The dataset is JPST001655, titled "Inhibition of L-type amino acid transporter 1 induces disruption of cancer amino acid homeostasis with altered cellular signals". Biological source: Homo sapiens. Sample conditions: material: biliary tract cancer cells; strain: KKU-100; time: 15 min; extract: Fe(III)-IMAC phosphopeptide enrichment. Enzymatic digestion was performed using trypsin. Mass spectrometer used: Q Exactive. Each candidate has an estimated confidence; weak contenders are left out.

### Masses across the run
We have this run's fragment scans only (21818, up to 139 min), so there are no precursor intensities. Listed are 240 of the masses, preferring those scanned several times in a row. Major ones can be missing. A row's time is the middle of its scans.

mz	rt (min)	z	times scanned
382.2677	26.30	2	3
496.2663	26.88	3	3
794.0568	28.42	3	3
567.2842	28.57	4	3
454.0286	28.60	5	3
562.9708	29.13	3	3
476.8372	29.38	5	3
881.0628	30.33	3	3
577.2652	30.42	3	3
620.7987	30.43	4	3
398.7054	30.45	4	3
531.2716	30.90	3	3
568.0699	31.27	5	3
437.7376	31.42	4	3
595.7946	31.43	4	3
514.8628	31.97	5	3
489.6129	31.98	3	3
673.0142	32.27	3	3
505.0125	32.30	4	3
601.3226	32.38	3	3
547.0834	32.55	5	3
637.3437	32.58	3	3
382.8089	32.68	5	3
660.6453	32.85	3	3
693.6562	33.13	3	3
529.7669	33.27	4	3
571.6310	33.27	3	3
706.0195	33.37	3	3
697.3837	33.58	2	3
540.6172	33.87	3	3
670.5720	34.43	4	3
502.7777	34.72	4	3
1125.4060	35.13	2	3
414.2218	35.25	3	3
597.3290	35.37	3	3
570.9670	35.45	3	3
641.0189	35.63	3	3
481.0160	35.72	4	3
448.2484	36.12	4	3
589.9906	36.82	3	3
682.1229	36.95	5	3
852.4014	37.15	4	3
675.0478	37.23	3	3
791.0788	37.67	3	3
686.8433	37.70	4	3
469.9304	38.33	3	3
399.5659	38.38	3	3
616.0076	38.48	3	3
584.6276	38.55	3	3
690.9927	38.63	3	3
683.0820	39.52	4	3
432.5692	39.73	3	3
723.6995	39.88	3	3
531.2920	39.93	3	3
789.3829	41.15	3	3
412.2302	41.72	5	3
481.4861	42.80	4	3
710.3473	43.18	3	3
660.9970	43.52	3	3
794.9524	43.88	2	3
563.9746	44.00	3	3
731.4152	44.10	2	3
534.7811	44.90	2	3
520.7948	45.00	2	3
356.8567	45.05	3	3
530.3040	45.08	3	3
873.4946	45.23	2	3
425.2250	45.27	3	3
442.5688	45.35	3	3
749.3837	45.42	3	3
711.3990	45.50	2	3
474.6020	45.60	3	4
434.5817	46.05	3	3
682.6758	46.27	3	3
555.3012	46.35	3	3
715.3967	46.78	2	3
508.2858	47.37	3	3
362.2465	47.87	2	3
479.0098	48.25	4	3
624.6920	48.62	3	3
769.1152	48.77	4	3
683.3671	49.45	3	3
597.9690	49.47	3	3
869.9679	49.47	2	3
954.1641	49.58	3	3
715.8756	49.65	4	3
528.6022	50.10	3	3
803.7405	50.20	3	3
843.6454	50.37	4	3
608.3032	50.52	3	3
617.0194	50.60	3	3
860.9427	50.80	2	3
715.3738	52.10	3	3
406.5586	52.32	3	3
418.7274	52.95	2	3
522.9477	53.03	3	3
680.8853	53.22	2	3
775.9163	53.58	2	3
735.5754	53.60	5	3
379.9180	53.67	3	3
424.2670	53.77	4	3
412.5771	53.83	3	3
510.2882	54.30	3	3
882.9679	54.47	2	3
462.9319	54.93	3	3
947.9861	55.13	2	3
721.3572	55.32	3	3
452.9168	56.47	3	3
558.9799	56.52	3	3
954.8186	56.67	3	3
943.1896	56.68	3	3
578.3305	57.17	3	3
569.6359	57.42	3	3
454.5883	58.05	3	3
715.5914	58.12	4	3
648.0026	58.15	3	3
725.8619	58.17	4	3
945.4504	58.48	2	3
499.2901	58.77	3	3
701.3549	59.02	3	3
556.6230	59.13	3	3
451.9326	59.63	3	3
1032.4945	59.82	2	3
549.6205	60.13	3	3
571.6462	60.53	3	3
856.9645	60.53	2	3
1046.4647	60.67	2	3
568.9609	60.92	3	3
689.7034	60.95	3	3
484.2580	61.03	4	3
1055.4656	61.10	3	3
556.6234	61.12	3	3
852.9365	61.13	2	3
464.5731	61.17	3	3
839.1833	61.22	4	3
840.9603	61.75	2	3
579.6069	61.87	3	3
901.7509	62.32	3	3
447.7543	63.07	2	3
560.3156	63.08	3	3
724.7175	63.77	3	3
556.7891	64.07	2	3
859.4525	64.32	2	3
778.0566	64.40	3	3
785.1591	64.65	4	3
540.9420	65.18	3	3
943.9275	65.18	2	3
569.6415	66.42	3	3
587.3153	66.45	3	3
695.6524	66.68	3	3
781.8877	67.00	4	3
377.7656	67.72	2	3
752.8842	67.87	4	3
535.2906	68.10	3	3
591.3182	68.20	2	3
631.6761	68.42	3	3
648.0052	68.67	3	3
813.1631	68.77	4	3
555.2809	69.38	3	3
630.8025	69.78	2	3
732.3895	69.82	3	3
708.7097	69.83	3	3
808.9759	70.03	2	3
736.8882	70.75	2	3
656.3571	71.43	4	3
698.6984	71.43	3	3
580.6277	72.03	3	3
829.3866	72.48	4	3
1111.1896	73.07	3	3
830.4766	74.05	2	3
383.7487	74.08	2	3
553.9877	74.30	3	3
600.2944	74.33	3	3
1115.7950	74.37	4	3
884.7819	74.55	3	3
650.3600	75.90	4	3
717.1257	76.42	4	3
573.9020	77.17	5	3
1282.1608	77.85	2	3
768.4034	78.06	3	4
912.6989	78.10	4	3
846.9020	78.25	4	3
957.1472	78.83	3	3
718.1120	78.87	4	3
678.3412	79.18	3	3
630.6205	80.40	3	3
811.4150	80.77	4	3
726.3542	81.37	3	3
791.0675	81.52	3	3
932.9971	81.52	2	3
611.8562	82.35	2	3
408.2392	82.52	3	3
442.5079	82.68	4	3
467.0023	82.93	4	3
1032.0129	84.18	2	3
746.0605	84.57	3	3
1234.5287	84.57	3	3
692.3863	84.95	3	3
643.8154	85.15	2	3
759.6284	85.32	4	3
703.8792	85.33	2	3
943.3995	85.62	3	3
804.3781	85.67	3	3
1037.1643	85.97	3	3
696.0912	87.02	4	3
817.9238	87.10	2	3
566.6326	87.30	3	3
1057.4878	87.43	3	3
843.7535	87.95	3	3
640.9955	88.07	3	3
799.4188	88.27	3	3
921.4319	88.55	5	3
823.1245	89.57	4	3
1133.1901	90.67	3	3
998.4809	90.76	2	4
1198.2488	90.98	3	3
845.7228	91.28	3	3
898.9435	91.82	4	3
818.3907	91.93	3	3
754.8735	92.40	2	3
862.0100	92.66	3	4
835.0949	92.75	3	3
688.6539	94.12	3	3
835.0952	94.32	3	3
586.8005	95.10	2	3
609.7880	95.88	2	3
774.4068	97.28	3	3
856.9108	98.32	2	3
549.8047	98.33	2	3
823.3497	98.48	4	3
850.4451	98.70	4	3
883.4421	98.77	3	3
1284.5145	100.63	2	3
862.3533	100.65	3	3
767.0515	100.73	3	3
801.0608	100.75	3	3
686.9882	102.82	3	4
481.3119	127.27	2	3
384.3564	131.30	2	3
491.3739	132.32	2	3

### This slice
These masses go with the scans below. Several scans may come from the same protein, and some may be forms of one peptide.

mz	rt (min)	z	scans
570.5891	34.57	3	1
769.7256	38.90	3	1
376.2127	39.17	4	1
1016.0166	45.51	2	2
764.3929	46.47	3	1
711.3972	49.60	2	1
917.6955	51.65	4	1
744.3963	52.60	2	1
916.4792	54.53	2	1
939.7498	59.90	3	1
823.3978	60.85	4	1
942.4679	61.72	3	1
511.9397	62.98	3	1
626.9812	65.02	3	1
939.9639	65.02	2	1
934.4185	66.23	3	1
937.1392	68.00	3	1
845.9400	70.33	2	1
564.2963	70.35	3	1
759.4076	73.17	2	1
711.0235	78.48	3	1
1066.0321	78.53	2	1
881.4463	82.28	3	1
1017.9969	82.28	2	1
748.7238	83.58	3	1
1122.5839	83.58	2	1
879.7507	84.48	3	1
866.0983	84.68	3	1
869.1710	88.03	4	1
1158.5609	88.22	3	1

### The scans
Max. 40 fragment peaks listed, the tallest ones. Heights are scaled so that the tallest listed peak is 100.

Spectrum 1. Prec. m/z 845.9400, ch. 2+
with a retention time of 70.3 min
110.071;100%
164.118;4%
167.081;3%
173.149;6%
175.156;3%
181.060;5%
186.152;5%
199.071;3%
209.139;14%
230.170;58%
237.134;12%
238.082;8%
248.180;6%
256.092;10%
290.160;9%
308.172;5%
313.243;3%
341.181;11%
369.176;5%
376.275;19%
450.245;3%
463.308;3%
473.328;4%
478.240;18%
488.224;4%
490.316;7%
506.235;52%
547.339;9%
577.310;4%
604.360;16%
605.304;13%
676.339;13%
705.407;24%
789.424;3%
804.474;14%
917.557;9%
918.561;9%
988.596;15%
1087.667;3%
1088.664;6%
Peak assignments:
Imm-H	110.07
b2-H3PO4	199.07
HV-CO internal	209.14
cleaved tag	230.17
HV internal	237.13
b3-H3PO4	256.09
GIH internal	308.17
b4-H3PO4	369.18
y1	376.28
y2	490.32
b5-H3PO4	506.24
y3	547.34
y4	604.36
b6-H3PO4	605.30
b7-H3PO4	676.34
y5	705.41
b8-H3PO4	789.42
y6	804.47
y7	917.56
y7 13C	918.56
y8	988.60
y9	1087.67
Best candidate: [+42.0106]-S[+79.9663]SGIHVALVTGGNK[+229.1629]
Probability correct: 0.75
Could also be: [+42.0106]-SS[+79.9663]GIHVALVTGGNK[+229.1629], probability 0.25
The fragments leave the site open.
Source protein: Carbonyl reductase [NADPH] 1 (CBR1, P16152)

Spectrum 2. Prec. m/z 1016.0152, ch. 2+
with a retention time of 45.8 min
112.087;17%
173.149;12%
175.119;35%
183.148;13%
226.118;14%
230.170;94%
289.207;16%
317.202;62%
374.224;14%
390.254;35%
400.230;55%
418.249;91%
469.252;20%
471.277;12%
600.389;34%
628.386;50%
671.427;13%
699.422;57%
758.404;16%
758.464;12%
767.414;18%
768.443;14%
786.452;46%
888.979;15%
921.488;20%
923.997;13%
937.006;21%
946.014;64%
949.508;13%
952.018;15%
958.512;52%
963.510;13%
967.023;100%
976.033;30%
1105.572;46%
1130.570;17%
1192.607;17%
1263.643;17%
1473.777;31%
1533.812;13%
Peak assignments:
Imm-R-NH3	112.09
y1	175.12
PQ internal	226.12
cleaved tag	230.17
a1	289.21
b1	317.20
a2	390.25
y3	400.23
b2	418.25
y4-H3PO4	469.25
a4	600.39
b4	628.39
a5	671.43
b5	699.42
y15-H3PO4++	758.40
a6	758.46
b14-H3PO4++	767.41
b6-H2O	768.44
b6	786.45
y9-H3PO4	963.51
precursor-H3PO4++	967.02
b14-H3PO4	1533.81
Best candidate: [+229.1629]-STPLASPSPSPGRS[+79.9663]PQR
Probability correct: 0.98
Source protein: Protein ELYS (AHCTF1, Q8WYP5)

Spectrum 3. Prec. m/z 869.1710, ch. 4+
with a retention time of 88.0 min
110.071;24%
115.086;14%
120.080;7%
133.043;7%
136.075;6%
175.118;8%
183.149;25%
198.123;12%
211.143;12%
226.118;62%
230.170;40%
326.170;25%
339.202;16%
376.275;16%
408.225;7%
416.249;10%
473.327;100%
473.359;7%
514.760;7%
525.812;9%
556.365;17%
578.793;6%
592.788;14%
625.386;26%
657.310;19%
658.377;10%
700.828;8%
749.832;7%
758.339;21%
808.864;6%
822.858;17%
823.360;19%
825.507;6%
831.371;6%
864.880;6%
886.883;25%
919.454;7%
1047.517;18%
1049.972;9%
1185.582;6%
Peak assignments:
Imm-H	110.07
Imm-C(cam)	133.04
PL-CO internal	183.15
QP-CO internal	198.12
PL internal	211.14
QP internal	226.12
cleaved tag	230.17
PLD internal	326.17
QPL internal	339.20
y1	376.28
b1	416.25
y2	473.33
y3-H3PO4	556.37
b7++	592.79
b8++	657.31
b3	658.38
b9++	700.83
b10-NH3++	749.83
b10++	758.34
b11++	822.86
b11++ 13C	823.36
b12++	886.88
b5	919.45
b6	1047.52
Best candidate: [+229.1629]-WLETC[+57.0215]QHESDEQPLDPIPQISST[+79.9663]PK[+229.1629]
Probability correct: 0.90
Source protein: Sperm-associated antigen 5 (SPAG5, Q96R06)

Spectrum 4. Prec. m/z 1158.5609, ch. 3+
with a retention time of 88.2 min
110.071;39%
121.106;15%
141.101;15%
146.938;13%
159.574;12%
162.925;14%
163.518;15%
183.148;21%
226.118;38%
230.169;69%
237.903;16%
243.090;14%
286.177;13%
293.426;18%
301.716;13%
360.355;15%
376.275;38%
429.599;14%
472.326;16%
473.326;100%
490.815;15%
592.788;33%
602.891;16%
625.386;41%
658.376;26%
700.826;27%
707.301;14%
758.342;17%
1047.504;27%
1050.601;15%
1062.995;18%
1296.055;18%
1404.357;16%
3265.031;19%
Peak assignments:
Imm-H	110.07
cleaved tag	230.17
y1	376.28
y2	473.33
b7++	592.79
b3	658.38
b9++	700.83
b10++	758.34
b6	1047.50
Best candidate: [+229.1629]-WLETC[+57.0215]QHESDEQPLDPIPQISST[+79.9663]PK[+229.1629]
Probability correct: 0.45
Could also be: [+229.1629]-WLETC[+57.0215]QHESDEQPLDPIPQIS[+79.9663]STPK[+229.1629], probability 0.25; [+229.1629]-WLETC[+57.0215]QHESDEQPLDPIPQISS[+79.9663]TPK[+229.1629], probability 0.20
The fragments leave the site open.
Source protein: Sperm-associated antigen 5 (SPAG5, Q96R06)

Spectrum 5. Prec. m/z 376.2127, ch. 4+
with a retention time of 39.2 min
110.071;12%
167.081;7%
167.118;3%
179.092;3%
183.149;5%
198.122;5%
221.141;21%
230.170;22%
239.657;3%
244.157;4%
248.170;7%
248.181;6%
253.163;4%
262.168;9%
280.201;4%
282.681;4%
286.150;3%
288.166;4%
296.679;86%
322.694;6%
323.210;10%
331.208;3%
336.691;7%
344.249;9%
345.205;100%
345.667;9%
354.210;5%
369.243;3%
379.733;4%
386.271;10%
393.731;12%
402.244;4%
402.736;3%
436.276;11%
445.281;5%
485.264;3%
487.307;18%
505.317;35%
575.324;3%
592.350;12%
Peak assignments:
Imm-H	110.07
cleaved tag	230.17
y2-H2O++	244.16
y2++	253.16
b2++	262.17
b3-H3PO4++	296.68
b4-H3PO4++	345.21
b3++	345.67
b1	386.27
b5-H3PO4++	393.73
y2-H2O	487.31
y2	505.32
b3-H3PO4	592.35
Best candidate: [+229.1629]-RHS[+79.9663]PPIEK[+229.1629]
Probability correct: 0.99
Source protein: mRNA-decapping enzyme 1B (DCP1B, Q8IZD4)

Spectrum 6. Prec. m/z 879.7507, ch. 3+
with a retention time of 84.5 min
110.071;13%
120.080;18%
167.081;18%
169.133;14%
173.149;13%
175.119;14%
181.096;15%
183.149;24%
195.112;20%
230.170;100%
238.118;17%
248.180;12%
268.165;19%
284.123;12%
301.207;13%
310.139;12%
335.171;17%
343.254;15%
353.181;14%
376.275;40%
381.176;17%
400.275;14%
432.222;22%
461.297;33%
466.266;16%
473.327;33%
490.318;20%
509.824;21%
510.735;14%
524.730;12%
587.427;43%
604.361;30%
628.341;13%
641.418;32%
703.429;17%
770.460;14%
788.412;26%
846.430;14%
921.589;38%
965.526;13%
Peak assignments:
Imm-F	120.08
cleaved tag	230.17
b1	343.25
y1	376.28
b2	400.28
y2	490.32
y3	604.36
b4	641.42
y4	703.43
b5	770.46
y6	965.53
Best candidate: [+229.1629]-LGLQEGS[+79.9663]NNSS[+79.9663]PVDFVNNK[+229.1629]
Probability correct: 0.65
Could also be: [+229.1629]-LGLQEGSNNS[+79.9663]S[+79.9663]PVDFVNNK[+229.1629], probability 0.15; [+229.1629]-LGLQEGS[+79.9663]NNS[+79.9663]SPVDFVNNK[+229.1629], probability 0.15
The fragments leave the site open.
Source protein: Sperm-associated antigen 5 (SPAG5, Q96R06)

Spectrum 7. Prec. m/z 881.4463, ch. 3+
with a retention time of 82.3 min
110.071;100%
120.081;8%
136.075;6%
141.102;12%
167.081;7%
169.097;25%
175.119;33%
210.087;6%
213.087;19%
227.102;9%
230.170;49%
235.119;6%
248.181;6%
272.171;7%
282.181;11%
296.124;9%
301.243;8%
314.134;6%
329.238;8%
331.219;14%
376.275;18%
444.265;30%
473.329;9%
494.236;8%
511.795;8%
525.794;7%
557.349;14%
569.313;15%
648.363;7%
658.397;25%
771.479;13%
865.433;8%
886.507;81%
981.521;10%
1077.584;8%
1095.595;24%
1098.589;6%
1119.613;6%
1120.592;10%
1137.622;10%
Peak assignments:
Imm-H	110.07
PA-CO internal	141.10
PA internal	169.10
y1	175.12
DP internal	213.09
cleaved tag	230.17
HP internal	235.12
PAL internal	282.18
PDT-H2O internal	296.12
a1	301.24
PDT internal	314.13
b1	329.24
y2	331.22
b2	444.27
b3	557.35
y10-H3PO4++	569.31
b4	658.40
b5	771.48
b6	886.51
b8	1098.59
y10-H3PO4	1137.62
Best candidate: [+229.1629]-VDLTLDPDTAHPALMLS[+79.9663]PDRR
Probability correct: 0.98
Source protein: E3 ubiquitin-protein ligase TRIM41 (TRIM41, Q8WV44)

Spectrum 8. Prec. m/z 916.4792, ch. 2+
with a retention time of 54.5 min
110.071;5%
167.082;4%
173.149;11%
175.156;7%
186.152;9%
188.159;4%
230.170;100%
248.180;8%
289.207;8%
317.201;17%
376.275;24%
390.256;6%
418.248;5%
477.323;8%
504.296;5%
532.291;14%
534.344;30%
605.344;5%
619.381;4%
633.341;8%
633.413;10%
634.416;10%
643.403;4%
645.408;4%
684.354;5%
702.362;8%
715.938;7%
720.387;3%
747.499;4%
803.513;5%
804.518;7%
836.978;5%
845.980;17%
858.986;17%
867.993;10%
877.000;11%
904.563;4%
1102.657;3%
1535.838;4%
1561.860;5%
Peak assignments:
cleaved tag	230.17
a1	289.21
b1	317.20
y1	376.28
a2	390.26
b2	418.25
y2	477.32
a3	504.30
b3	532.29
y3	534.34
a4	605.34
b4	633.34
y4	633.41
b5-H3PO4	702.36
y6	803.51
y7	904.56
Best candidate: [+229.1629]-STNTS[+79.9663]QTGLVGTK[+229.1629]
Probability correct: 0.95
Source protein: Sperm-associated antigen 5 (SPAG5, Q96R06)

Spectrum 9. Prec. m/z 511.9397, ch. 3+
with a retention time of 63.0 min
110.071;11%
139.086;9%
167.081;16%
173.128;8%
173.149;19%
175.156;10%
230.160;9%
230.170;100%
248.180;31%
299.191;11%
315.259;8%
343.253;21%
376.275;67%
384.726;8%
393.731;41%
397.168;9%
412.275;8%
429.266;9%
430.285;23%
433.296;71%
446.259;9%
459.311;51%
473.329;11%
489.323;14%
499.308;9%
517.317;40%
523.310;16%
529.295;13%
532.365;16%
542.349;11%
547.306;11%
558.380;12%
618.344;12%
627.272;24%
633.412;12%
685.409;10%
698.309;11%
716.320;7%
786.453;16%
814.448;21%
Peak assignments:
cleaved tag	230.17
a1	315.26
b1	343.25
y1	376.28
b2-H2O	412.28
b2	430.29
y2-CH4SO	459.31
a3	489.32
b3-H2O	499.31
b3	517.32
y2	523.31
y3-CH4SO	558.38
b5-H3PO4	685.41
b6-H3PO4	814.45
Best candidate: [+229.1629]-ISSVS[+79.9663]EVM[+15.9949]K[+229.1629]
Probability correct: 0.98
Source protein: MICOS complex subunit MIC60 (IMMT, Q16891)

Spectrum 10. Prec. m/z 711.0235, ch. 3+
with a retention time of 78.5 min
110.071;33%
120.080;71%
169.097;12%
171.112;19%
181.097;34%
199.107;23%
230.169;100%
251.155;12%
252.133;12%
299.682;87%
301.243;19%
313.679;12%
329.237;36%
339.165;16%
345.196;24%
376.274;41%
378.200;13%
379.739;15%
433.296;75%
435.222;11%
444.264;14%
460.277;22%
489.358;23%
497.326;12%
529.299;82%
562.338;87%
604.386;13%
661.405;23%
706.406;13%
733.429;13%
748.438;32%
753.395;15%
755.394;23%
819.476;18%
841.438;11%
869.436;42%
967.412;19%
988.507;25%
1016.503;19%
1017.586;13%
Peak assignments:
Imm-F	120.08
PT-CO internal	171.11
PT-H2O internal	181.10
PT internal	199.11
cleaved tag	230.17
a1	301.24
b1	329.24
y1	376.27
y2	433.30
b2	460.28
b3-H3PO4	529.30
y3	562.34
y4	661.41
y5	748.44
b5-H3PO4	755.39
y6	819.48
b6-H3PO4	869.44
b6	967.41
b7-H3PO4	1016.50
Best candidate: [+229.1629]-VMS[+79.9663]PENFPTASVEGK[+229.1629]
Probability correct: 0.99
Source protein: Chromodomain-helicase-DNA-binding protein 9 (CHD9, Q3L8U1)

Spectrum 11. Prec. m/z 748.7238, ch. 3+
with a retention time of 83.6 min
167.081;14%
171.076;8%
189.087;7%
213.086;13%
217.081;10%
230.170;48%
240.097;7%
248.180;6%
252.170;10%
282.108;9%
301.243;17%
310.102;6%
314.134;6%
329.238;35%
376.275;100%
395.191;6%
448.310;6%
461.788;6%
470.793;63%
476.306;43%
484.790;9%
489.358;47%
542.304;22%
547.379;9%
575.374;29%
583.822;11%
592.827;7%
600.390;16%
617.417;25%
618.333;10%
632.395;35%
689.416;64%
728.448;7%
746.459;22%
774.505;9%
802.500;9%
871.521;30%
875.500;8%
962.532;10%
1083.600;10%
Peak assignments:
TS-H2O internal	171.08
TS internal	189.09
PD internal	213.09
DT internal	217.08
cleaved tag	230.17
a1	301.24
PDT internal	314.13
b1	329.24
y1	376.28
a2	448.31
b2	476.31
y2	489.36
a3	547.38
b3	575.37
y3-NH3	600.39
y3	617.42
b4	632.40
b5	689.42
y4-H2O	728.45
y4	746.46
a6	774.51
b6	802.50
b7-H3PO4	871.52
y5	875.50
y6	962.53
b9-H3PO4	1083.60
Best candidate: [+229.1629]-VFVGGLS[+79.9663]PDTSEEQIK[+229.1629]
Probability correct: 0.99
Source protein: Heterogeneous nuclear ribonucleoprotein D-like (HNRNPDL, O14979)

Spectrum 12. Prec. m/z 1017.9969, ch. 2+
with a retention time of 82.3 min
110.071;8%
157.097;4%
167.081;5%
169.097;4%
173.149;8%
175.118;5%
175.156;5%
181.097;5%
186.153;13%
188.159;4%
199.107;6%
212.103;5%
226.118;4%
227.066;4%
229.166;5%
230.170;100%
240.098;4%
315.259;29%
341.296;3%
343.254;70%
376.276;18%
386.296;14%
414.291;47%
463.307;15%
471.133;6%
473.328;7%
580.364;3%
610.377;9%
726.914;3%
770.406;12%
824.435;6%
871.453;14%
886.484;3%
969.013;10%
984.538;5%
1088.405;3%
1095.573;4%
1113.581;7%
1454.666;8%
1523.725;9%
Peak assignments:
AP internal	169.10
cleaved tag	230.17
a1	315.26
b1	343.25
y1	376.28
a2	386.30
b2	414.29
y2	463.31
b4-H3PO4	580.36
y3	610.38
y4	770.41
b6-H3PO4	824.44
y5	871.45
precursor-H3PO4++	969.01
y6	984.54
y7-H2O	1095.57
y7	1113.58
y11-H3PO4	1523.73
Best candidate: [+229.1629]-LAPS[+79.9663]EDELTC[+57.0215]FSK[+229.1629]
Probability correct: 0.99
Source protein: Activating transcription factor 7-interacting protein 1 (ATF7IP, Q6VMQ6)

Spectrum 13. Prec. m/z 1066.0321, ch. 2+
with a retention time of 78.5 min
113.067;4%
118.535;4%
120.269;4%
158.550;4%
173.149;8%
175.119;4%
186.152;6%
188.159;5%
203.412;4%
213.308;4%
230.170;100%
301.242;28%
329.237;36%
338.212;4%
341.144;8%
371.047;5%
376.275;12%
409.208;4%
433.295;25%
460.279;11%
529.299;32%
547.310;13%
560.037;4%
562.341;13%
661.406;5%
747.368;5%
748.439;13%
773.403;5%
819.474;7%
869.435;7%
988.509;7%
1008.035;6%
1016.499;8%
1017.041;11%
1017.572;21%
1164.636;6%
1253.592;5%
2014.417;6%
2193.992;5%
Same neutral mass as scan 10, at another charge and at about the same time. The peaks in common include scan 10's b1, b2, y1, y2, y3, y4, y5 and y6.
Peak assignments:
cleaved tag	230.17
a1	301.24
b1	329.24
PEN internal	341.14
y1	376.28
y2	433.30
b2	460.28
b3-H3PO4	529.30
y3	562.34
y4	661.41
y5	748.44
y6	819.47
b6-H3PO4	869.44
b7-H3PO4	1016.50
precursor-H3PO4++	1017.04
y8	1017.57
y9	1164.64
Best candidate: [+229.1629]-VMS[+79.9663]PENFPTASVEGK[+229.1629]
Probability correct: 0.99
Source protein: Chromodomain-helicase-DNA-binding protein 9 (CHD9, Q3L8U1)

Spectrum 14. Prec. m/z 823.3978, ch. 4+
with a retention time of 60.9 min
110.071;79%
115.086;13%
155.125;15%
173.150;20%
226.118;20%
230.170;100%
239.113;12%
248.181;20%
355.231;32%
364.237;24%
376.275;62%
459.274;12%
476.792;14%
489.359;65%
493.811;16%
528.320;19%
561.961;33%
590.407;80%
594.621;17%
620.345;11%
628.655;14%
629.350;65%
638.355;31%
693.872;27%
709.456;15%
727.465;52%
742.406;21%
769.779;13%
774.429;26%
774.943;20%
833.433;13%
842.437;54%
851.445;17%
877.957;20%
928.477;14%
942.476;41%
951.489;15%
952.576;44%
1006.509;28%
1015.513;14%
Peak assignments:
Imm-H	110.07
PQ internal	226.12
cleaved tag	230.17
HT internal	239.11
y4-H2O++	355.23
y4++	364.24
y1	376.28
y6++	476.79
y2	489.36
b4++	493.81
b5-H3PO4++	528.32
y3	590.41
b7-H3PO4++	629.35
b8-H3PO4++	693.87
y4-H2O	709.46
y4	727.47
y6	952.58
Best candidate: [+229.1629]-RK[+229.1629]NES[+79.9663]SDEIS[+79.9663]DAEQMPQHTLK[+229.1629]
Probability correct: 0.80
Could also be: [+229.1629]-RK[+229.1629]NESS[+79.9663]DEIS[+79.9663]DAEQMPQHTLK[+229.1629], probability 0.10
The fragments leave the site open.
Source protein: Chromodomain-helicase-DNA-binding protein 9 (CHD9, Q3L8U1)

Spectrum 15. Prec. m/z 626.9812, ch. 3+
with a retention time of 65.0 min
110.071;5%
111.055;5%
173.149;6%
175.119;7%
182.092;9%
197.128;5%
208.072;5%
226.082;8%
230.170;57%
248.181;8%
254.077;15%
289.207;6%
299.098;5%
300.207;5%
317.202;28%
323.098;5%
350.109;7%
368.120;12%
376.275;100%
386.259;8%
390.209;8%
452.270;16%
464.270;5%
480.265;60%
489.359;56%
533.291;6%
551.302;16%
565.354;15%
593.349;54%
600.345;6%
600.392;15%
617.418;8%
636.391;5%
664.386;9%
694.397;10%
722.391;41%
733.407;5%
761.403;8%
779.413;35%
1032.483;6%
Peak assignments:
cleaved tag	230.17
a1	289.21
b1	317.20
y1	376.28
a2	452.27
b2	480.27
y2	489.36
a3	565.35
b3	593.35
y3-NH3	600.39
y3	617.42
a4	694.40
b4	722.39
b5-H2O	761.40
b5	779.41
Best candidate: [+229.1629]-SYLEGSS[+79.9663]DNQLK[+229.1629]
Probability correct: 0.65
Could also be: [+229.1629]-SYLEGS[+79.9663]SDNQLK[+229.1629], probability 0.30
The fragments leave the site open.
Source protein: Probable ATP-dependent RNA helicase DDX20 (DDX20, Q9UHI6)

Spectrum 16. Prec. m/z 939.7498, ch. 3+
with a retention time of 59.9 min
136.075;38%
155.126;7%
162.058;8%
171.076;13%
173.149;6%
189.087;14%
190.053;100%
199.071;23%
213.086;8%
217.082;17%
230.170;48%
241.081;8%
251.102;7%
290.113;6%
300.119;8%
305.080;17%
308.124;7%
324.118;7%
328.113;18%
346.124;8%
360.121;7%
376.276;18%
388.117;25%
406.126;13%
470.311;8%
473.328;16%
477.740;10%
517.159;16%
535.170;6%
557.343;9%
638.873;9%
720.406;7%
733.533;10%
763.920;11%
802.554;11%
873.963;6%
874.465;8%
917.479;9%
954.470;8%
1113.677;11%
Peak assignments:
Imm-Y	136.08
a1	162.06
ST-H2O internal	171.08
ST internal	189.09
b1	190.05
DT-H2O internal	199.07
DT internal	217.08
cleaved tag	230.17
b2-CH4SO	241.08
YS internal	251.10
YSG-H2O internal	290.11
b2	305.08
YSG internal	308.12
DTE-H2O internal	328.11
DTE internal	346.12
y1	376.28
b3-H2O	388.12
b3	406.13
y4-H3PO4++	470.31
b4-H2O	517.16
b4	535.17
y6-H3PO4++	557.34
y7-H3PO4++	638.87
y8-H3PO4++	720.41
y2	733.53
y9-H3PO4++	763.92
y3-H3PO4	802.55
y11-H3PO4++	873.96
y11-H3PO4++ 13C	874.47
y12-H3PO4++	917.48
y6-H3PO4	1113.68
Best candidate: [+42.0106]-M[+15.9949]DTESTYSGYSYYSSHS[+79.9663]K[+229.1629]K[+229.1629]
Probability correct: 0.95
Source protein: Vang-like protein 1 (VANGL1, Q8TAA9)

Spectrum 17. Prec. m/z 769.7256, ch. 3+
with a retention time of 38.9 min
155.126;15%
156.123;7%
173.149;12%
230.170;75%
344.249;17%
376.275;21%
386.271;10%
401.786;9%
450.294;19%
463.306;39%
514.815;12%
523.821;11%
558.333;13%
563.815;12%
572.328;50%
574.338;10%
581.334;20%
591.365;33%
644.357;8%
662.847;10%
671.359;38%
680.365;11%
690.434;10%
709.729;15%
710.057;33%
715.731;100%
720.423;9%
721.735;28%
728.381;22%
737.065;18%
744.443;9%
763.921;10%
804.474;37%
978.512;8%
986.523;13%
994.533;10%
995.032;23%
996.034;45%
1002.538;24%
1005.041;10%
Peak assignments:
cleaved tag	230.17
y1	376.28
b1	386.27
b4-H3PO4++	450.29
y2	463.31
b5-H3PO4++	514.82
b6-H3PO4++	572.33
y3-NH3	574.34
y3	591.37
y4	690.43
precursor-H3PO4+++	737.07
y5	804.47
y7-CH4SO	1002.54
Best candidate: [+229.1629]-RSK[+229.1629]S[+79.9663]EDM[+15.9949]DNVQSK[+229.1629]
Probability correct: 0.70
Could also be: [+229.1629]-RS[+79.9663]K[+229.1629]SEDM[+15.9949]DNVQSK[+229.1629], probability 0.30
The fragments leave the site open.
Source protein: Activating transcription factor 7-interacting protein 1 (ATF7IP, Q6VMQ6)

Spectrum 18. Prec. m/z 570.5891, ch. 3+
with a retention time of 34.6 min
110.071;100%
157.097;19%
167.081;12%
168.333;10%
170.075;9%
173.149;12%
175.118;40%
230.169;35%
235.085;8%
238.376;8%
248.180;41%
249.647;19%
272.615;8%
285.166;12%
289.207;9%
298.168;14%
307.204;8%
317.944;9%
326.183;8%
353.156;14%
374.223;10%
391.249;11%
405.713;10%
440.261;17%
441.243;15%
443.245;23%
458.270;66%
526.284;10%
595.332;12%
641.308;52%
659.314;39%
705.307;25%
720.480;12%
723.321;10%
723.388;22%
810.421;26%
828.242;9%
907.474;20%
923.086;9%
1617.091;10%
Peak assignments:
Imm-H	110.07
y1	175.12
cleaved tag	230.17
a1	289.21
y5++	298.17
SGAH internal	353.16
b2	374.22
y8++	405.71
y4-H2O	440.26
y4-NH3	441.24
b3-H3PO4	443.25
y4	458.27
y5	595.33
b5-H3PO4	705.31
y7	723.39
y8	810.42
y9	907.47
Best candidate: [+229.1629]-SGS[+79.9663]M[+15.9949]DPSGAHPSVR
Probability correct: 0.95
Could also be: [+229.1629]-S[+79.9663]GSM[+15.9949]DPSGAHPSVR, probability 0.05
The fragments leave the site open.
Source protein: KH domain-containing, RNA-binding, signal transduction-associated protein 1 (KHDRBS1, Q07666)

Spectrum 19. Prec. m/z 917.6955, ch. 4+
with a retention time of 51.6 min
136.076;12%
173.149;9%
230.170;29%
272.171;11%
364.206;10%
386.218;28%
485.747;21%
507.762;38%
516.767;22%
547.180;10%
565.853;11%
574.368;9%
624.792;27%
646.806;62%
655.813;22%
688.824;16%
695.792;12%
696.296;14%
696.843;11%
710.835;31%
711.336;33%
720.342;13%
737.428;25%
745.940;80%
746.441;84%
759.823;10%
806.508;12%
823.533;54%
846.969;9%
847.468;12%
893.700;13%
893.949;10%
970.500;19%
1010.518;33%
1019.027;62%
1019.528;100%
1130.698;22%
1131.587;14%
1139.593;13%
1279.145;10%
Peak assignments:
Imm-Y	136.08
cleaved tag	230.17
y2	272.17
b5-H3PO4++	386.22
b7-H3PO4++	507.76
PSC[+57.0215]SD internal	547.18
y8-NH3++	565.85
y8++	574.37
b9-H3PO4++	646.81
b9++	695.79
b9++ 13C	696.30
b10-H3PO4++	710.84
b10-H3PO4++ 13C	711.34
y12-NH3++	737.43
y12++	745.94
y12++ 13C	746.44
b10++	759.82
y5-NH3	806.51
y5	823.53
y14++	846.97
y14++ 13C	847.47
y16++	970.50
y17-NH3++	1010.52
y17++	1019.03
y17++ 13C	1019.53
y8-NH3	1130.70
y19++	1139.59
Best candidate: [+229.1629]-TNRTS[+79.9663]QDYDQLPSC[+57.0215]SDGSQAPARPPK[+229.1629]PR
Probability correct: 0.40
Could also be: [+229.1629]-T[+79.9663]NRTSQDYDQLPSC[+57.0215]SDGSQAPARPPK[+229.1629]PR, probability 0.30; [+229.1629]-TNRT[+79.9663]SQDYDQLPSC[+57.0215]SDGSQAPARPPK[+229.1629]PR, probability 0.15
The fragments leave the site open.
Source protein: E3 ubiquitin-protein ligase CBL-B (CBLB, Q13191)

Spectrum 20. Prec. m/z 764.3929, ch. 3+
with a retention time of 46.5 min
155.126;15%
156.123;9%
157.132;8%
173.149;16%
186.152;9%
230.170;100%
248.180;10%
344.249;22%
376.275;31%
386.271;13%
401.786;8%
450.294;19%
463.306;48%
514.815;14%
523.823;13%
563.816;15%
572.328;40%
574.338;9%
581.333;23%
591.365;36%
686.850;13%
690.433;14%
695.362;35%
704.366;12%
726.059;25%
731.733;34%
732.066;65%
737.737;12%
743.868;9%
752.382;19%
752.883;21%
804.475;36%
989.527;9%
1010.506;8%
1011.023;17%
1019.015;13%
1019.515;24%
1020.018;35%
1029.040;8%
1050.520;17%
Peak assignments:
cleaved tag	230.17
y1	376.28
b1	386.27
b4-H3PO4++	450.29
y2	463.31
b5-H3PO4++	514.82
b6-H3PO4++	572.33
y3-NH3	574.34
y3	591.37
y4	690.43
b8-H3PO4++	695.36
precursor-H3PO4+++	731.73
precursor-H3PO4+++ 13C	732.07
b9-H3PO4++	752.38
b9-H3PO4++ 13C	752.88
y5	804.48
Best candidate: [+229.1629]-RSK[+229.1629]S[+79.9663]EDMDNVQSK[+229.1629]
Probability correct: 0.75
Could also be: [+229.1629]-RS[+79.9663]K[+229.1629]SEDMDNVQSK[+229.1629], probability 0.25
The fragments leave the site open.
Source protein: Activating transcription factor 7-interacting protein 1 (ATF7IP, Q6VMQ6)

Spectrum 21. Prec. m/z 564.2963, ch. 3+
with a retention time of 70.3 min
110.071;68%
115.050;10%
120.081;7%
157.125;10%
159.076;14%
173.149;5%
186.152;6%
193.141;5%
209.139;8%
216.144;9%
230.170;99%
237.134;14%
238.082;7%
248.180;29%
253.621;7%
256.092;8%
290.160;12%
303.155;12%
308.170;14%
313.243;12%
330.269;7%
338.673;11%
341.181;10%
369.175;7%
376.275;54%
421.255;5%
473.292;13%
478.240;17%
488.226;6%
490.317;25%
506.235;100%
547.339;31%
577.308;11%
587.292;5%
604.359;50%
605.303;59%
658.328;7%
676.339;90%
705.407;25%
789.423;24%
Peak assignments:
Imm-H	110.07
GG internal	115.05
TG internal	159.08
HV-CO internal	209.14
cleaved tag	230.17
HV internal	237.13
b5-H3PO4++	253.62
b3-H3PO4	256.09
b6-H3PO4++	303.16
GIH internal	308.17
b7-H3PO4++	338.67
b4-H3PO4	369.18
y1	376.28
IHVA internal	421.26
y2-NH3	473.29
y2	490.32
b5-H3PO4	506.24
y3	547.34
y4	604.36
b6-H3PO4	605.30
b7-H3PO4	676.34
y5	705.41
b8-H3PO4	789.42
Best candidate: [+42.0106]-S[+79.9663]SGIHVALVTGGNK[+229.1629]
Probability correct: 0.70
Could also be: [+42.0106]-SS[+79.9663]GIHVALVTGGNK[+229.1629], probability 0.30
The fragments leave the site open.
Source protein: Carbonyl reductase [NADPH] 1 (CBR1, P16152)

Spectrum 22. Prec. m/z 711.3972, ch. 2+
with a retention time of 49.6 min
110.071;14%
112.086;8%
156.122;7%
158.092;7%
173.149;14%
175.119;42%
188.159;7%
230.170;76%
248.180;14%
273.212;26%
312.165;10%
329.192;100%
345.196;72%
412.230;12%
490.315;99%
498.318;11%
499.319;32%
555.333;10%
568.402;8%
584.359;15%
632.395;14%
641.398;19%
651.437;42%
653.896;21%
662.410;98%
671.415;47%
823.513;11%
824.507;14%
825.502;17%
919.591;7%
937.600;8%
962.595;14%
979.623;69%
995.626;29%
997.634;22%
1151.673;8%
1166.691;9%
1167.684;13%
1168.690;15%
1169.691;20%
Peak assignments:
Imm-R-NH3	112.09
y1-NH3	158.09
y1	175.12
cleaved tag	230.17
y3-NH3	312.17
y3	329.19
b1	345.20
y4-H3PO4	412.23
y7-H3PO4++	490.32
b5-H3PO4++	498.32
b3	555.33
PLK[+229.1629] internal	568.40
precursor-H3PO4++	662.41
y7-H3PO4	979.62
b5-H3PO4	995.63
Best candidate: [+229.1629]-DPLK[+229.1629]T[+79.9663]PGR
Probability correct: 0.99
Source protein: Aladin (AAAS, Q9NRG9)

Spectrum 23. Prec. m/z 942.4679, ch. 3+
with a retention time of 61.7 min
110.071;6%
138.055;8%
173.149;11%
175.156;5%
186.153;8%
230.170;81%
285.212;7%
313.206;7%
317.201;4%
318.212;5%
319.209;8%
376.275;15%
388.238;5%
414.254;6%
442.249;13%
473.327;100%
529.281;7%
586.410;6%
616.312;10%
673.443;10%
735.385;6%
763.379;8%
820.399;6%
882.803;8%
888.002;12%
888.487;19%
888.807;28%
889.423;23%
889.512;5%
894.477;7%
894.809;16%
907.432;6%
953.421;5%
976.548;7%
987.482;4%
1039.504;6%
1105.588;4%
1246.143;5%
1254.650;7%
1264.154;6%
Peak assignments:
cleaved tag	230.17
y1	376.28
b2-CH4SO	442.25
y2	473.33
b3-CH4SO	529.28
y3	586.41
b4-CH4SO	616.31
y4	673.44
b5-CH4SO	763.38
b6-CH4SO	820.40
y12++	888.00
y6	889.51
b7-H3PO4	953.42
y7	976.55
y8	1105.59
Best candidate: [+229.1629]-M[+15.9949]ESSFGS[+79.9663]PSK[+229.1629]QESSESLPK[+229.1629]
Probability correct: 0.45
Could also be: [+229.1629]-M[+15.9949]ES[+79.9663]SFGSPSK[+229.1629]QESSESLPK[+229.1629], probability 0.25; [+229.1629]-M[+15.9949]ESS[+79.9663]FGSPSK[+229.1629]QESSESLPK[+229.1629], probability 0.20
The fragments leave the site open.
Source protein: Activating transcription factor 7-interacting protein 1 (ATF7IP, Q6VMQ6)

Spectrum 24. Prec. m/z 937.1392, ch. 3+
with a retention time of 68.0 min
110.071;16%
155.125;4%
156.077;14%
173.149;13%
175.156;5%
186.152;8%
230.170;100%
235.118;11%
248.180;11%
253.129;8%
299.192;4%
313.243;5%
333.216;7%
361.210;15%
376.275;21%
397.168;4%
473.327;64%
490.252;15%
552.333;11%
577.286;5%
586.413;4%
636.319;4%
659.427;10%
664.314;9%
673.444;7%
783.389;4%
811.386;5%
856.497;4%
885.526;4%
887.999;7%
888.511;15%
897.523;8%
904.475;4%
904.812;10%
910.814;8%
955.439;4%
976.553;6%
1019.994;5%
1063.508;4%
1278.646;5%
Peak assignments:
cleaved tag	230.17
a1	333.22
b1	361.21
y1	376.28
y2	473.33
b2	490.25
b3	577.29
y3	586.41
a4	636.32
b4	664.31
y4	673.44
a5	783.39
b5	811.39
y12++	888.00
precursor-H3PO4+++	904.48
precursor-H3PO4+++ 13C	904.81
y7	976.55
b15-H3PO4++	1019.99
b16-H3PO4++	1063.51
Best candidate: [+229.1629]-MESSFGS[+79.9663]PSK[+229.1629]QESSESLPK[+229.1629]
Probability correct: 0.75
Could also be: [+229.1629]-MESSFGSPS[+79.9663]K[+229.1629]QESSESLPK[+229.1629], probability 0.20
The fragments leave the site open.
Source protein: Activating transcription factor 7-interacting protein 1 (ATF7IP, Q6VMQ6)

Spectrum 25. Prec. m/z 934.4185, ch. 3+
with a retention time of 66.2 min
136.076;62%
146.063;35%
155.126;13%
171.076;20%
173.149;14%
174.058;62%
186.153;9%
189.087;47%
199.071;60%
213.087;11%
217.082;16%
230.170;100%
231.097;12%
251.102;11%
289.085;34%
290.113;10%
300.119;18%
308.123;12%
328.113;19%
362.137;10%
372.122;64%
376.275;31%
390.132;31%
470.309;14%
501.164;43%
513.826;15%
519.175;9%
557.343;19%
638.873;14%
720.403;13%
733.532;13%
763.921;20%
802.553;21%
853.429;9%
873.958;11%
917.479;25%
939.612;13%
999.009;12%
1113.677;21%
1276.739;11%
Relative to scan 16, this peptide measures about 15.99 Da lighter. The peaks in common include that scan's y1 and y2. Shifted by that mass: scan 16's b1 to 174.06, b2 to 289.09, b3 to 390.13, b4 to 519.18.
Peak assignments:
Imm-Y	136.08
a1	146.06
ST-H2O internal	171.08
b1	174.06
ST internal	189.09
DT-H2O internal	199.07
TE-H2O internal	213.09
DT internal	217.08
cleaved tag	230.17
TE internal	231.10
YS internal	251.10
b2	289.09
YSG-H2O internal	290.11
YSG internal	308.12
a3	362.14
b3-H2O	372.12
y1	376.28
b3	390.13
y4-H3PO4++	470.31
b4-H2O	501.16
y5-H3PO4++	513.83
b4	519.18
y6-H3PO4++	557.34
y7-H3PO4++	638.87
y8-H3PO4++	720.40
y2	733.53
y9-H3PO4++	763.92
y3-H3PO4	802.55
y11-H3PO4++	873.96
y12-H3PO4++	917.48
y4-H3PO4	939.61
y13-H3PO4++	999.01
y6-H3PO4	1113.68
y7-H3PO4	1276.74
Best candidate: [+42.0106]-MDTESTYSGYSYYSSHS[+79.9663]K[+229.1629]K[+229.1629]
Probability correct: 0.99
Source protein: Vang-like protein 1 (VANGL1, Q8TAA9)

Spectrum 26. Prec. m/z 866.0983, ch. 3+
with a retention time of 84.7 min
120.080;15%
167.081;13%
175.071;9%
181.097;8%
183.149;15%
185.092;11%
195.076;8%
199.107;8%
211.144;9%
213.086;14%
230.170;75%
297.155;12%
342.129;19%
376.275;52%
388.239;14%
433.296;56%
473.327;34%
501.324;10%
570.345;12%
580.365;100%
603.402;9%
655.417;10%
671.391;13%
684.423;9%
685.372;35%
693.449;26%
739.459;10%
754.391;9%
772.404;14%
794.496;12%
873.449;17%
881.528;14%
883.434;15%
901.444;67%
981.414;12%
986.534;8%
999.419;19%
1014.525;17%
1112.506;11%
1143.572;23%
Peak assignments:
Imm-F	120.08
cleaved tag	230.17
y1	376.28
b2	388.24
y2	433.30
a3	473.33
b3	501.32
b4-H3PO4	570.35
y3	580.37
b5-H3PO4	685.37
y4	693.45
b6-H3PO4	772.40
y5	794.50
y6	881.53
b7-H3PO4	901.44
b7-H2O	981.41
b7	999.42
b8-H3PO4	1014.53
b8	1112.51
b9-H3PO4	1143.57
Best candidate: [+229.1629]-GTLS[+79.9663]DSEIETNSATSTIFGK[+229.1629]
Probability correct: 0.95
Source protein: MAP kinase-activating death domain protein (MADD, Q8WXG6)

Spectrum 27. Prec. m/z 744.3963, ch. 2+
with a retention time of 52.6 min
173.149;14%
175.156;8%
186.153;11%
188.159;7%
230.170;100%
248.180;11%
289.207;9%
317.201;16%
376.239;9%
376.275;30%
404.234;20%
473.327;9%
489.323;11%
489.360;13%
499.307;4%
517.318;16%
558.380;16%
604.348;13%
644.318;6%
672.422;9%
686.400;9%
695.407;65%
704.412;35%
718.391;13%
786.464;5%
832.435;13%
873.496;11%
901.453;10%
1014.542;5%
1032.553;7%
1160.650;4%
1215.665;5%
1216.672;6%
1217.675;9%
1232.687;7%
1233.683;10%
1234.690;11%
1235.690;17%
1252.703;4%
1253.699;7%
Peak assignments:
cleaved tag	230.17
a1	289.21
b1	317.20
a2	376.24
y1	376.28
b2	404.23
a3	489.32
y2	489.36
b3-H2O	499.31
b3	517.32
y3-H3PO4	558.38
b4	604.35
y4-H3PO4	672.42
precursor-H3PO4++	695.41
b5	718.39
y5-H3PO4	786.46
b6	832.44
y6-H3PO4	873.50
b7-H3PO4	901.45
b8-H3PO4	1014.54
Best candidate: [+229.1629]-SSLSNNS[+79.9663]LK[+229.1629]
Probability correct: 0.99
Source protein: Ankyrin repeat domain-containing protein 50 (ANKRD50, Q9ULJ7)

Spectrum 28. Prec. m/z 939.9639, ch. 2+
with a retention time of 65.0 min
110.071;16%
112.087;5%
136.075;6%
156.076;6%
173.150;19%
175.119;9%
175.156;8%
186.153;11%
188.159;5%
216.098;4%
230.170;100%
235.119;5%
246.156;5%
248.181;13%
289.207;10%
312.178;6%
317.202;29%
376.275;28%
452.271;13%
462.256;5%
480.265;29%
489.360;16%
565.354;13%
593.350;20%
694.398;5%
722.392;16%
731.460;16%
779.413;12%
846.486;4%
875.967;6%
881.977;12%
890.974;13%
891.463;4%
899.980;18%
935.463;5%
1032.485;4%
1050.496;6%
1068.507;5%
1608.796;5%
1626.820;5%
Peak assignments:
Imm-Y	136.08
cleaved tag	230.17
a1	289.21
b1	317.20
y1	376.28
a2	452.27
b2-H2O	462.26
b2	480.27
y2	489.36
a3	565.35
b3	593.35
a4	694.40
b4	722.39
y4	731.46
b5	779.41
y5	846.49
precursor-H3PO4++	890.97
b7-H3PO4	935.46
b8-H3PO4	1050.50
Best candidate: [+229.1629]-SYLEGSS[+79.9663]DNQLK[+229.1629]
Probability correct: 0.65
Could also be: [+229.1629]-SYLEGS[+79.9663]SDNQLK[+229.1629], probability 0.30
The fragments leave the site open.
Source protein: Probable ATP-dependent RNA helicase DDX20 (DDX20, Q9UHI6)

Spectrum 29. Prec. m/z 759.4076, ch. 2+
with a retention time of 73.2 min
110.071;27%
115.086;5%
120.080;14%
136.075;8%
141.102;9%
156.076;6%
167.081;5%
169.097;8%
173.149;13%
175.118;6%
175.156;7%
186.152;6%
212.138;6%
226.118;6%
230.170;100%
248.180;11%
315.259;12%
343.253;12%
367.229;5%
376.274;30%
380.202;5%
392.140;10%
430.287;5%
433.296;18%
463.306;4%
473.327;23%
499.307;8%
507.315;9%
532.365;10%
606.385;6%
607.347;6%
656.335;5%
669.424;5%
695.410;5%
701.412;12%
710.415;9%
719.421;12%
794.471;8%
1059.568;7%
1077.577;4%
Relative to scan 9, the neutral mass is about 16.00 Da lighter. Shared peaks include that scan's b1, b2 and y1. Moved by the same mass: scan 9's y2 to 507.32.
Peak assignments:
cleaved tag	230.17
a1	315.26
b1	343.25
y1	376.27
b2	430.29
b3-H3PO4	499.31
y2	507.32
y3	606.39
precursor-H3PO4++	710.42
y8-H3PO4	1077.58
Best candidate: [+229.1629]-ISS[+79.9663]VSEVMK[+229.1629]
Probability correct: 0.75
Could also be: [+229.1629]-ISSVS[+79.9663]EVMK[+229.1629], probability 0.25
The fragments leave the site open.
Source protein: MICOS complex subunit MIC60 (IMMT, Q16891)

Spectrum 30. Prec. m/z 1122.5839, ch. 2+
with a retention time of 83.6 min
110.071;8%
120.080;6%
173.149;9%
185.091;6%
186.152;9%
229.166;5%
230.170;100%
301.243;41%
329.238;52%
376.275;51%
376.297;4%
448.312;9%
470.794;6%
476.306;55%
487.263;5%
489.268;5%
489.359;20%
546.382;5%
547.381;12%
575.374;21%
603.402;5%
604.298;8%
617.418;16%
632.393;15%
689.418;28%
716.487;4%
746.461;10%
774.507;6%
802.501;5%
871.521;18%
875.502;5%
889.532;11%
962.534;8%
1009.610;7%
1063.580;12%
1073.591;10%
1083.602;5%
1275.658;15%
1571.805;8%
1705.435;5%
The same neutral mass as scan 11, in a different charge state and at about the same time. The peaks in common include scan 11's b5, b6, y1, y2, y3, y4, y5 and y6.
Peak assignments:
Imm-F	120.08
cleaved tag	230.17
a1	301.24
b1	329.24
y1	376.28
a2	448.31
b2	476.31
y2	489.36
a3	547.38
b3	575.37
y3	617.42
b4	632.39
b5	689.42
y4	746.46
a6	774.51
b6	802.50
b7-H3PO4	871.52
y5	875.50
y6	962.53
y7	1063.58
precursor-H3PO4++	1073.59
b9-H3PO4	1083.60
y9	1275.66
y13-H3PO4	1571.81
Best candidate: [+229.1629]-VFVGGLS[+79.9663]PDTSEEQIK[+229.1629]
Probability correct: 0.99
Source protein: Heterogeneous nuclear ribonucleoprotein D-like (HNRNPDL, O14979)

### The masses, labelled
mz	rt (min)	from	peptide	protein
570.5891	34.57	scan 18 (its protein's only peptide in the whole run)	[+229.1629]-SGS[+79.9663]M[+15.9949]DPSGAHPSVR (site uncertain)	KHDRBS1 (rests on one peptide)
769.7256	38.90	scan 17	[+229.1629]-RSK[+229.1629]S[+79.9663]EDM[+15.9949]DNVQSK[+229.1629] (site uncertain)	ATF7IP
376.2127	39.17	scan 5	[+229.1629]-RHS[+79.9663]PPIEK[+229.1629]	DCP1B
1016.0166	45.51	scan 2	[+229.1629]-STPLASPSPSPGRS[+79.9663]PQR	AHCTF1
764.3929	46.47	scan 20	[+229.1629]-RSK[+229.1629]S[+79.9663]EDMDNVQSK[+229.1629] (site uncertain)	ATF7IP
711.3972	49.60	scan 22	[+229.1629]-DPLK[+229.1629]T[+79.9663]PGR	AAAS
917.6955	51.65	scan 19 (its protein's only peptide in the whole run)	[+229.1629]-TNRTS[+79.9663]QDYDQLPSC[+57.0215]SDGSQAPARPPK[+229.1629]PR (site uncertain)	CBLB (rests on one peptide)
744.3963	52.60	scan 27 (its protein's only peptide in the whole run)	[+229.1629]-SSLSNNS[+79.9663]LK[+229.1629]	ANKRD50 (rests on one peptide)
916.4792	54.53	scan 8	[+229.1629]-STNTS[+79.9663]QTGLVGTK[+229.1629]	SPAG5
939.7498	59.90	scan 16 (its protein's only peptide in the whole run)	[+42.0106]-M[+15.9949]DTESTYSGYSYYSSHS[+79.9663]K[+229.1629]K[+229.1629]	VANGL1 (rests on one peptide)
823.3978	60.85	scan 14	[+229.1629]-RK[+229.1629]NES[+79.9663]SDEIS[+79.9663]DAEQMPQHTLK[+229.1629] (site uncertain)	CHD9
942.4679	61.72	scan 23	[+229.1629]-M[+15.9949]ESSFGS[+79.9663]PSK[+229.1629]QESSESLPK[+229.1629] (site uncertain)	ATF7IP
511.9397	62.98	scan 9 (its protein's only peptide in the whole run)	[+229.1629]-ISSVS[+79.9663]EVM[+15.9949]K[+229.1629]	IMMT (rests on one peptide)
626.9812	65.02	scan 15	[+229.1629]-SYLEGSS[+79.9663]DNQLK[+229.1629] (site uncertain)	DDX20
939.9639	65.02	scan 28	[+229.1629]-SYLEGSS[+79.9663]DNQLK[+229.1629] (site uncertain)	DDX20
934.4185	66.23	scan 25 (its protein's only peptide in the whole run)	[+42.0106]-MDTESTYSGYSYYSSHS[+79.9663]K[+229.1629]K[+229.1629]	VANGL1 (rests on one peptide)
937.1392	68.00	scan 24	[+229.1629]-MESSFGS[+79.9663]PSK[+229.1629]QESSESLPK[+229.1629] (site uncertain)	ATF7IP
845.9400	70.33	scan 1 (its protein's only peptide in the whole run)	[+42.0106]-S[+79.9663]SGIHVALVTGGNK[+229.1629] (site uncertain)	CBR1 (rests on one peptide)
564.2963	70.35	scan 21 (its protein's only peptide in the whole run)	[+42.0106]-S[+79.9663]SGIHVALVTGGNK[+229.1629] (site uncertain)	CBR1 (rests on one peptide)
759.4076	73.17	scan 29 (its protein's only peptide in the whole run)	[+229.1629]-ISS[+79.9663]VSEVMK[+229.1629] (site uncertain)	IMMT (rests on one peptide)
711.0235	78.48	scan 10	[+229.1629]-VMS[+79.9663]PENFPTASVEGK[+229.1629]	CHD9
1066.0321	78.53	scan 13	[+229.1629]-VMS[+79.9663]PENFPTASVEGK[+229.1629]	CHD9
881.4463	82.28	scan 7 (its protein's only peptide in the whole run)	[+229.1629]-VDLTLDPDTAHPALMLS[+79.9663]PDRR	TRIM41 (rests on one peptide)
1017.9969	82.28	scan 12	[+229.1629]-LAPS[+79.9663]EDELTC[+57.0215]FSK[+229.1629]	ATF7IP
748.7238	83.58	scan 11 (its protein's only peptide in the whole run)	[+229.1629]-VFVGGLS[+79.9663]PDTSEEQIK[+229.1629]	HNRNPDL (rests on one peptide)
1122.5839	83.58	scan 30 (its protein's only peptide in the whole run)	[+229.1629]-VFVGGLS[+79.9663]PDTSEEQIK[+229.1629]	HNRNPDL (rests on one peptide)
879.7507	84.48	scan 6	[+229.1629]-LGLQEGS[+79.9663]NNSS[+79.9663]PVDFVNNK[+229.1629] (site uncertain)	SPAG5
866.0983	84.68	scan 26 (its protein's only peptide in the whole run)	[+229.1629]-GTLS[+79.9663]DSEIETNSATSTIFGK[+229.1629]	MADD (rests on one peptide)
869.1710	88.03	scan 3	[+229.1629]-WLETC[+57.0215]QHESDEQPLDPIPQISST[+79.9663]PK[+229.1629]	SPAG5
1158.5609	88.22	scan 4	[+229.1629]-WLETC[+57.0215]QHESDEQPLDPIPQISST[+79.9663]PK[+229.1629] (site uncertain)	SPAG5

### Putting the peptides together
- Scans 3, 4, 6 and 8: 3 peptides of Sperm-associated antigen 5 (SPAG5, Q96R06). These scans cover residues 56-74, 89-113 and 397-409 of its 1193 residues.
- Scans 10, 13 and 14: 2 peptides of Chromodomain-helicase-DNA-binding protein 9 (CHD9, Q3L8U1). These scans cover residues 548-562 and 607-627 of its 2897 residues.
- Scans 12, 17, 20, 23 and 24: 3 peptides of Activating transcription factor 7-interacting protein 1 (ATF7IP, Q6VMQ6). These scans cover residues 442-454, 471-489 and 556-568 of its 1270 residues.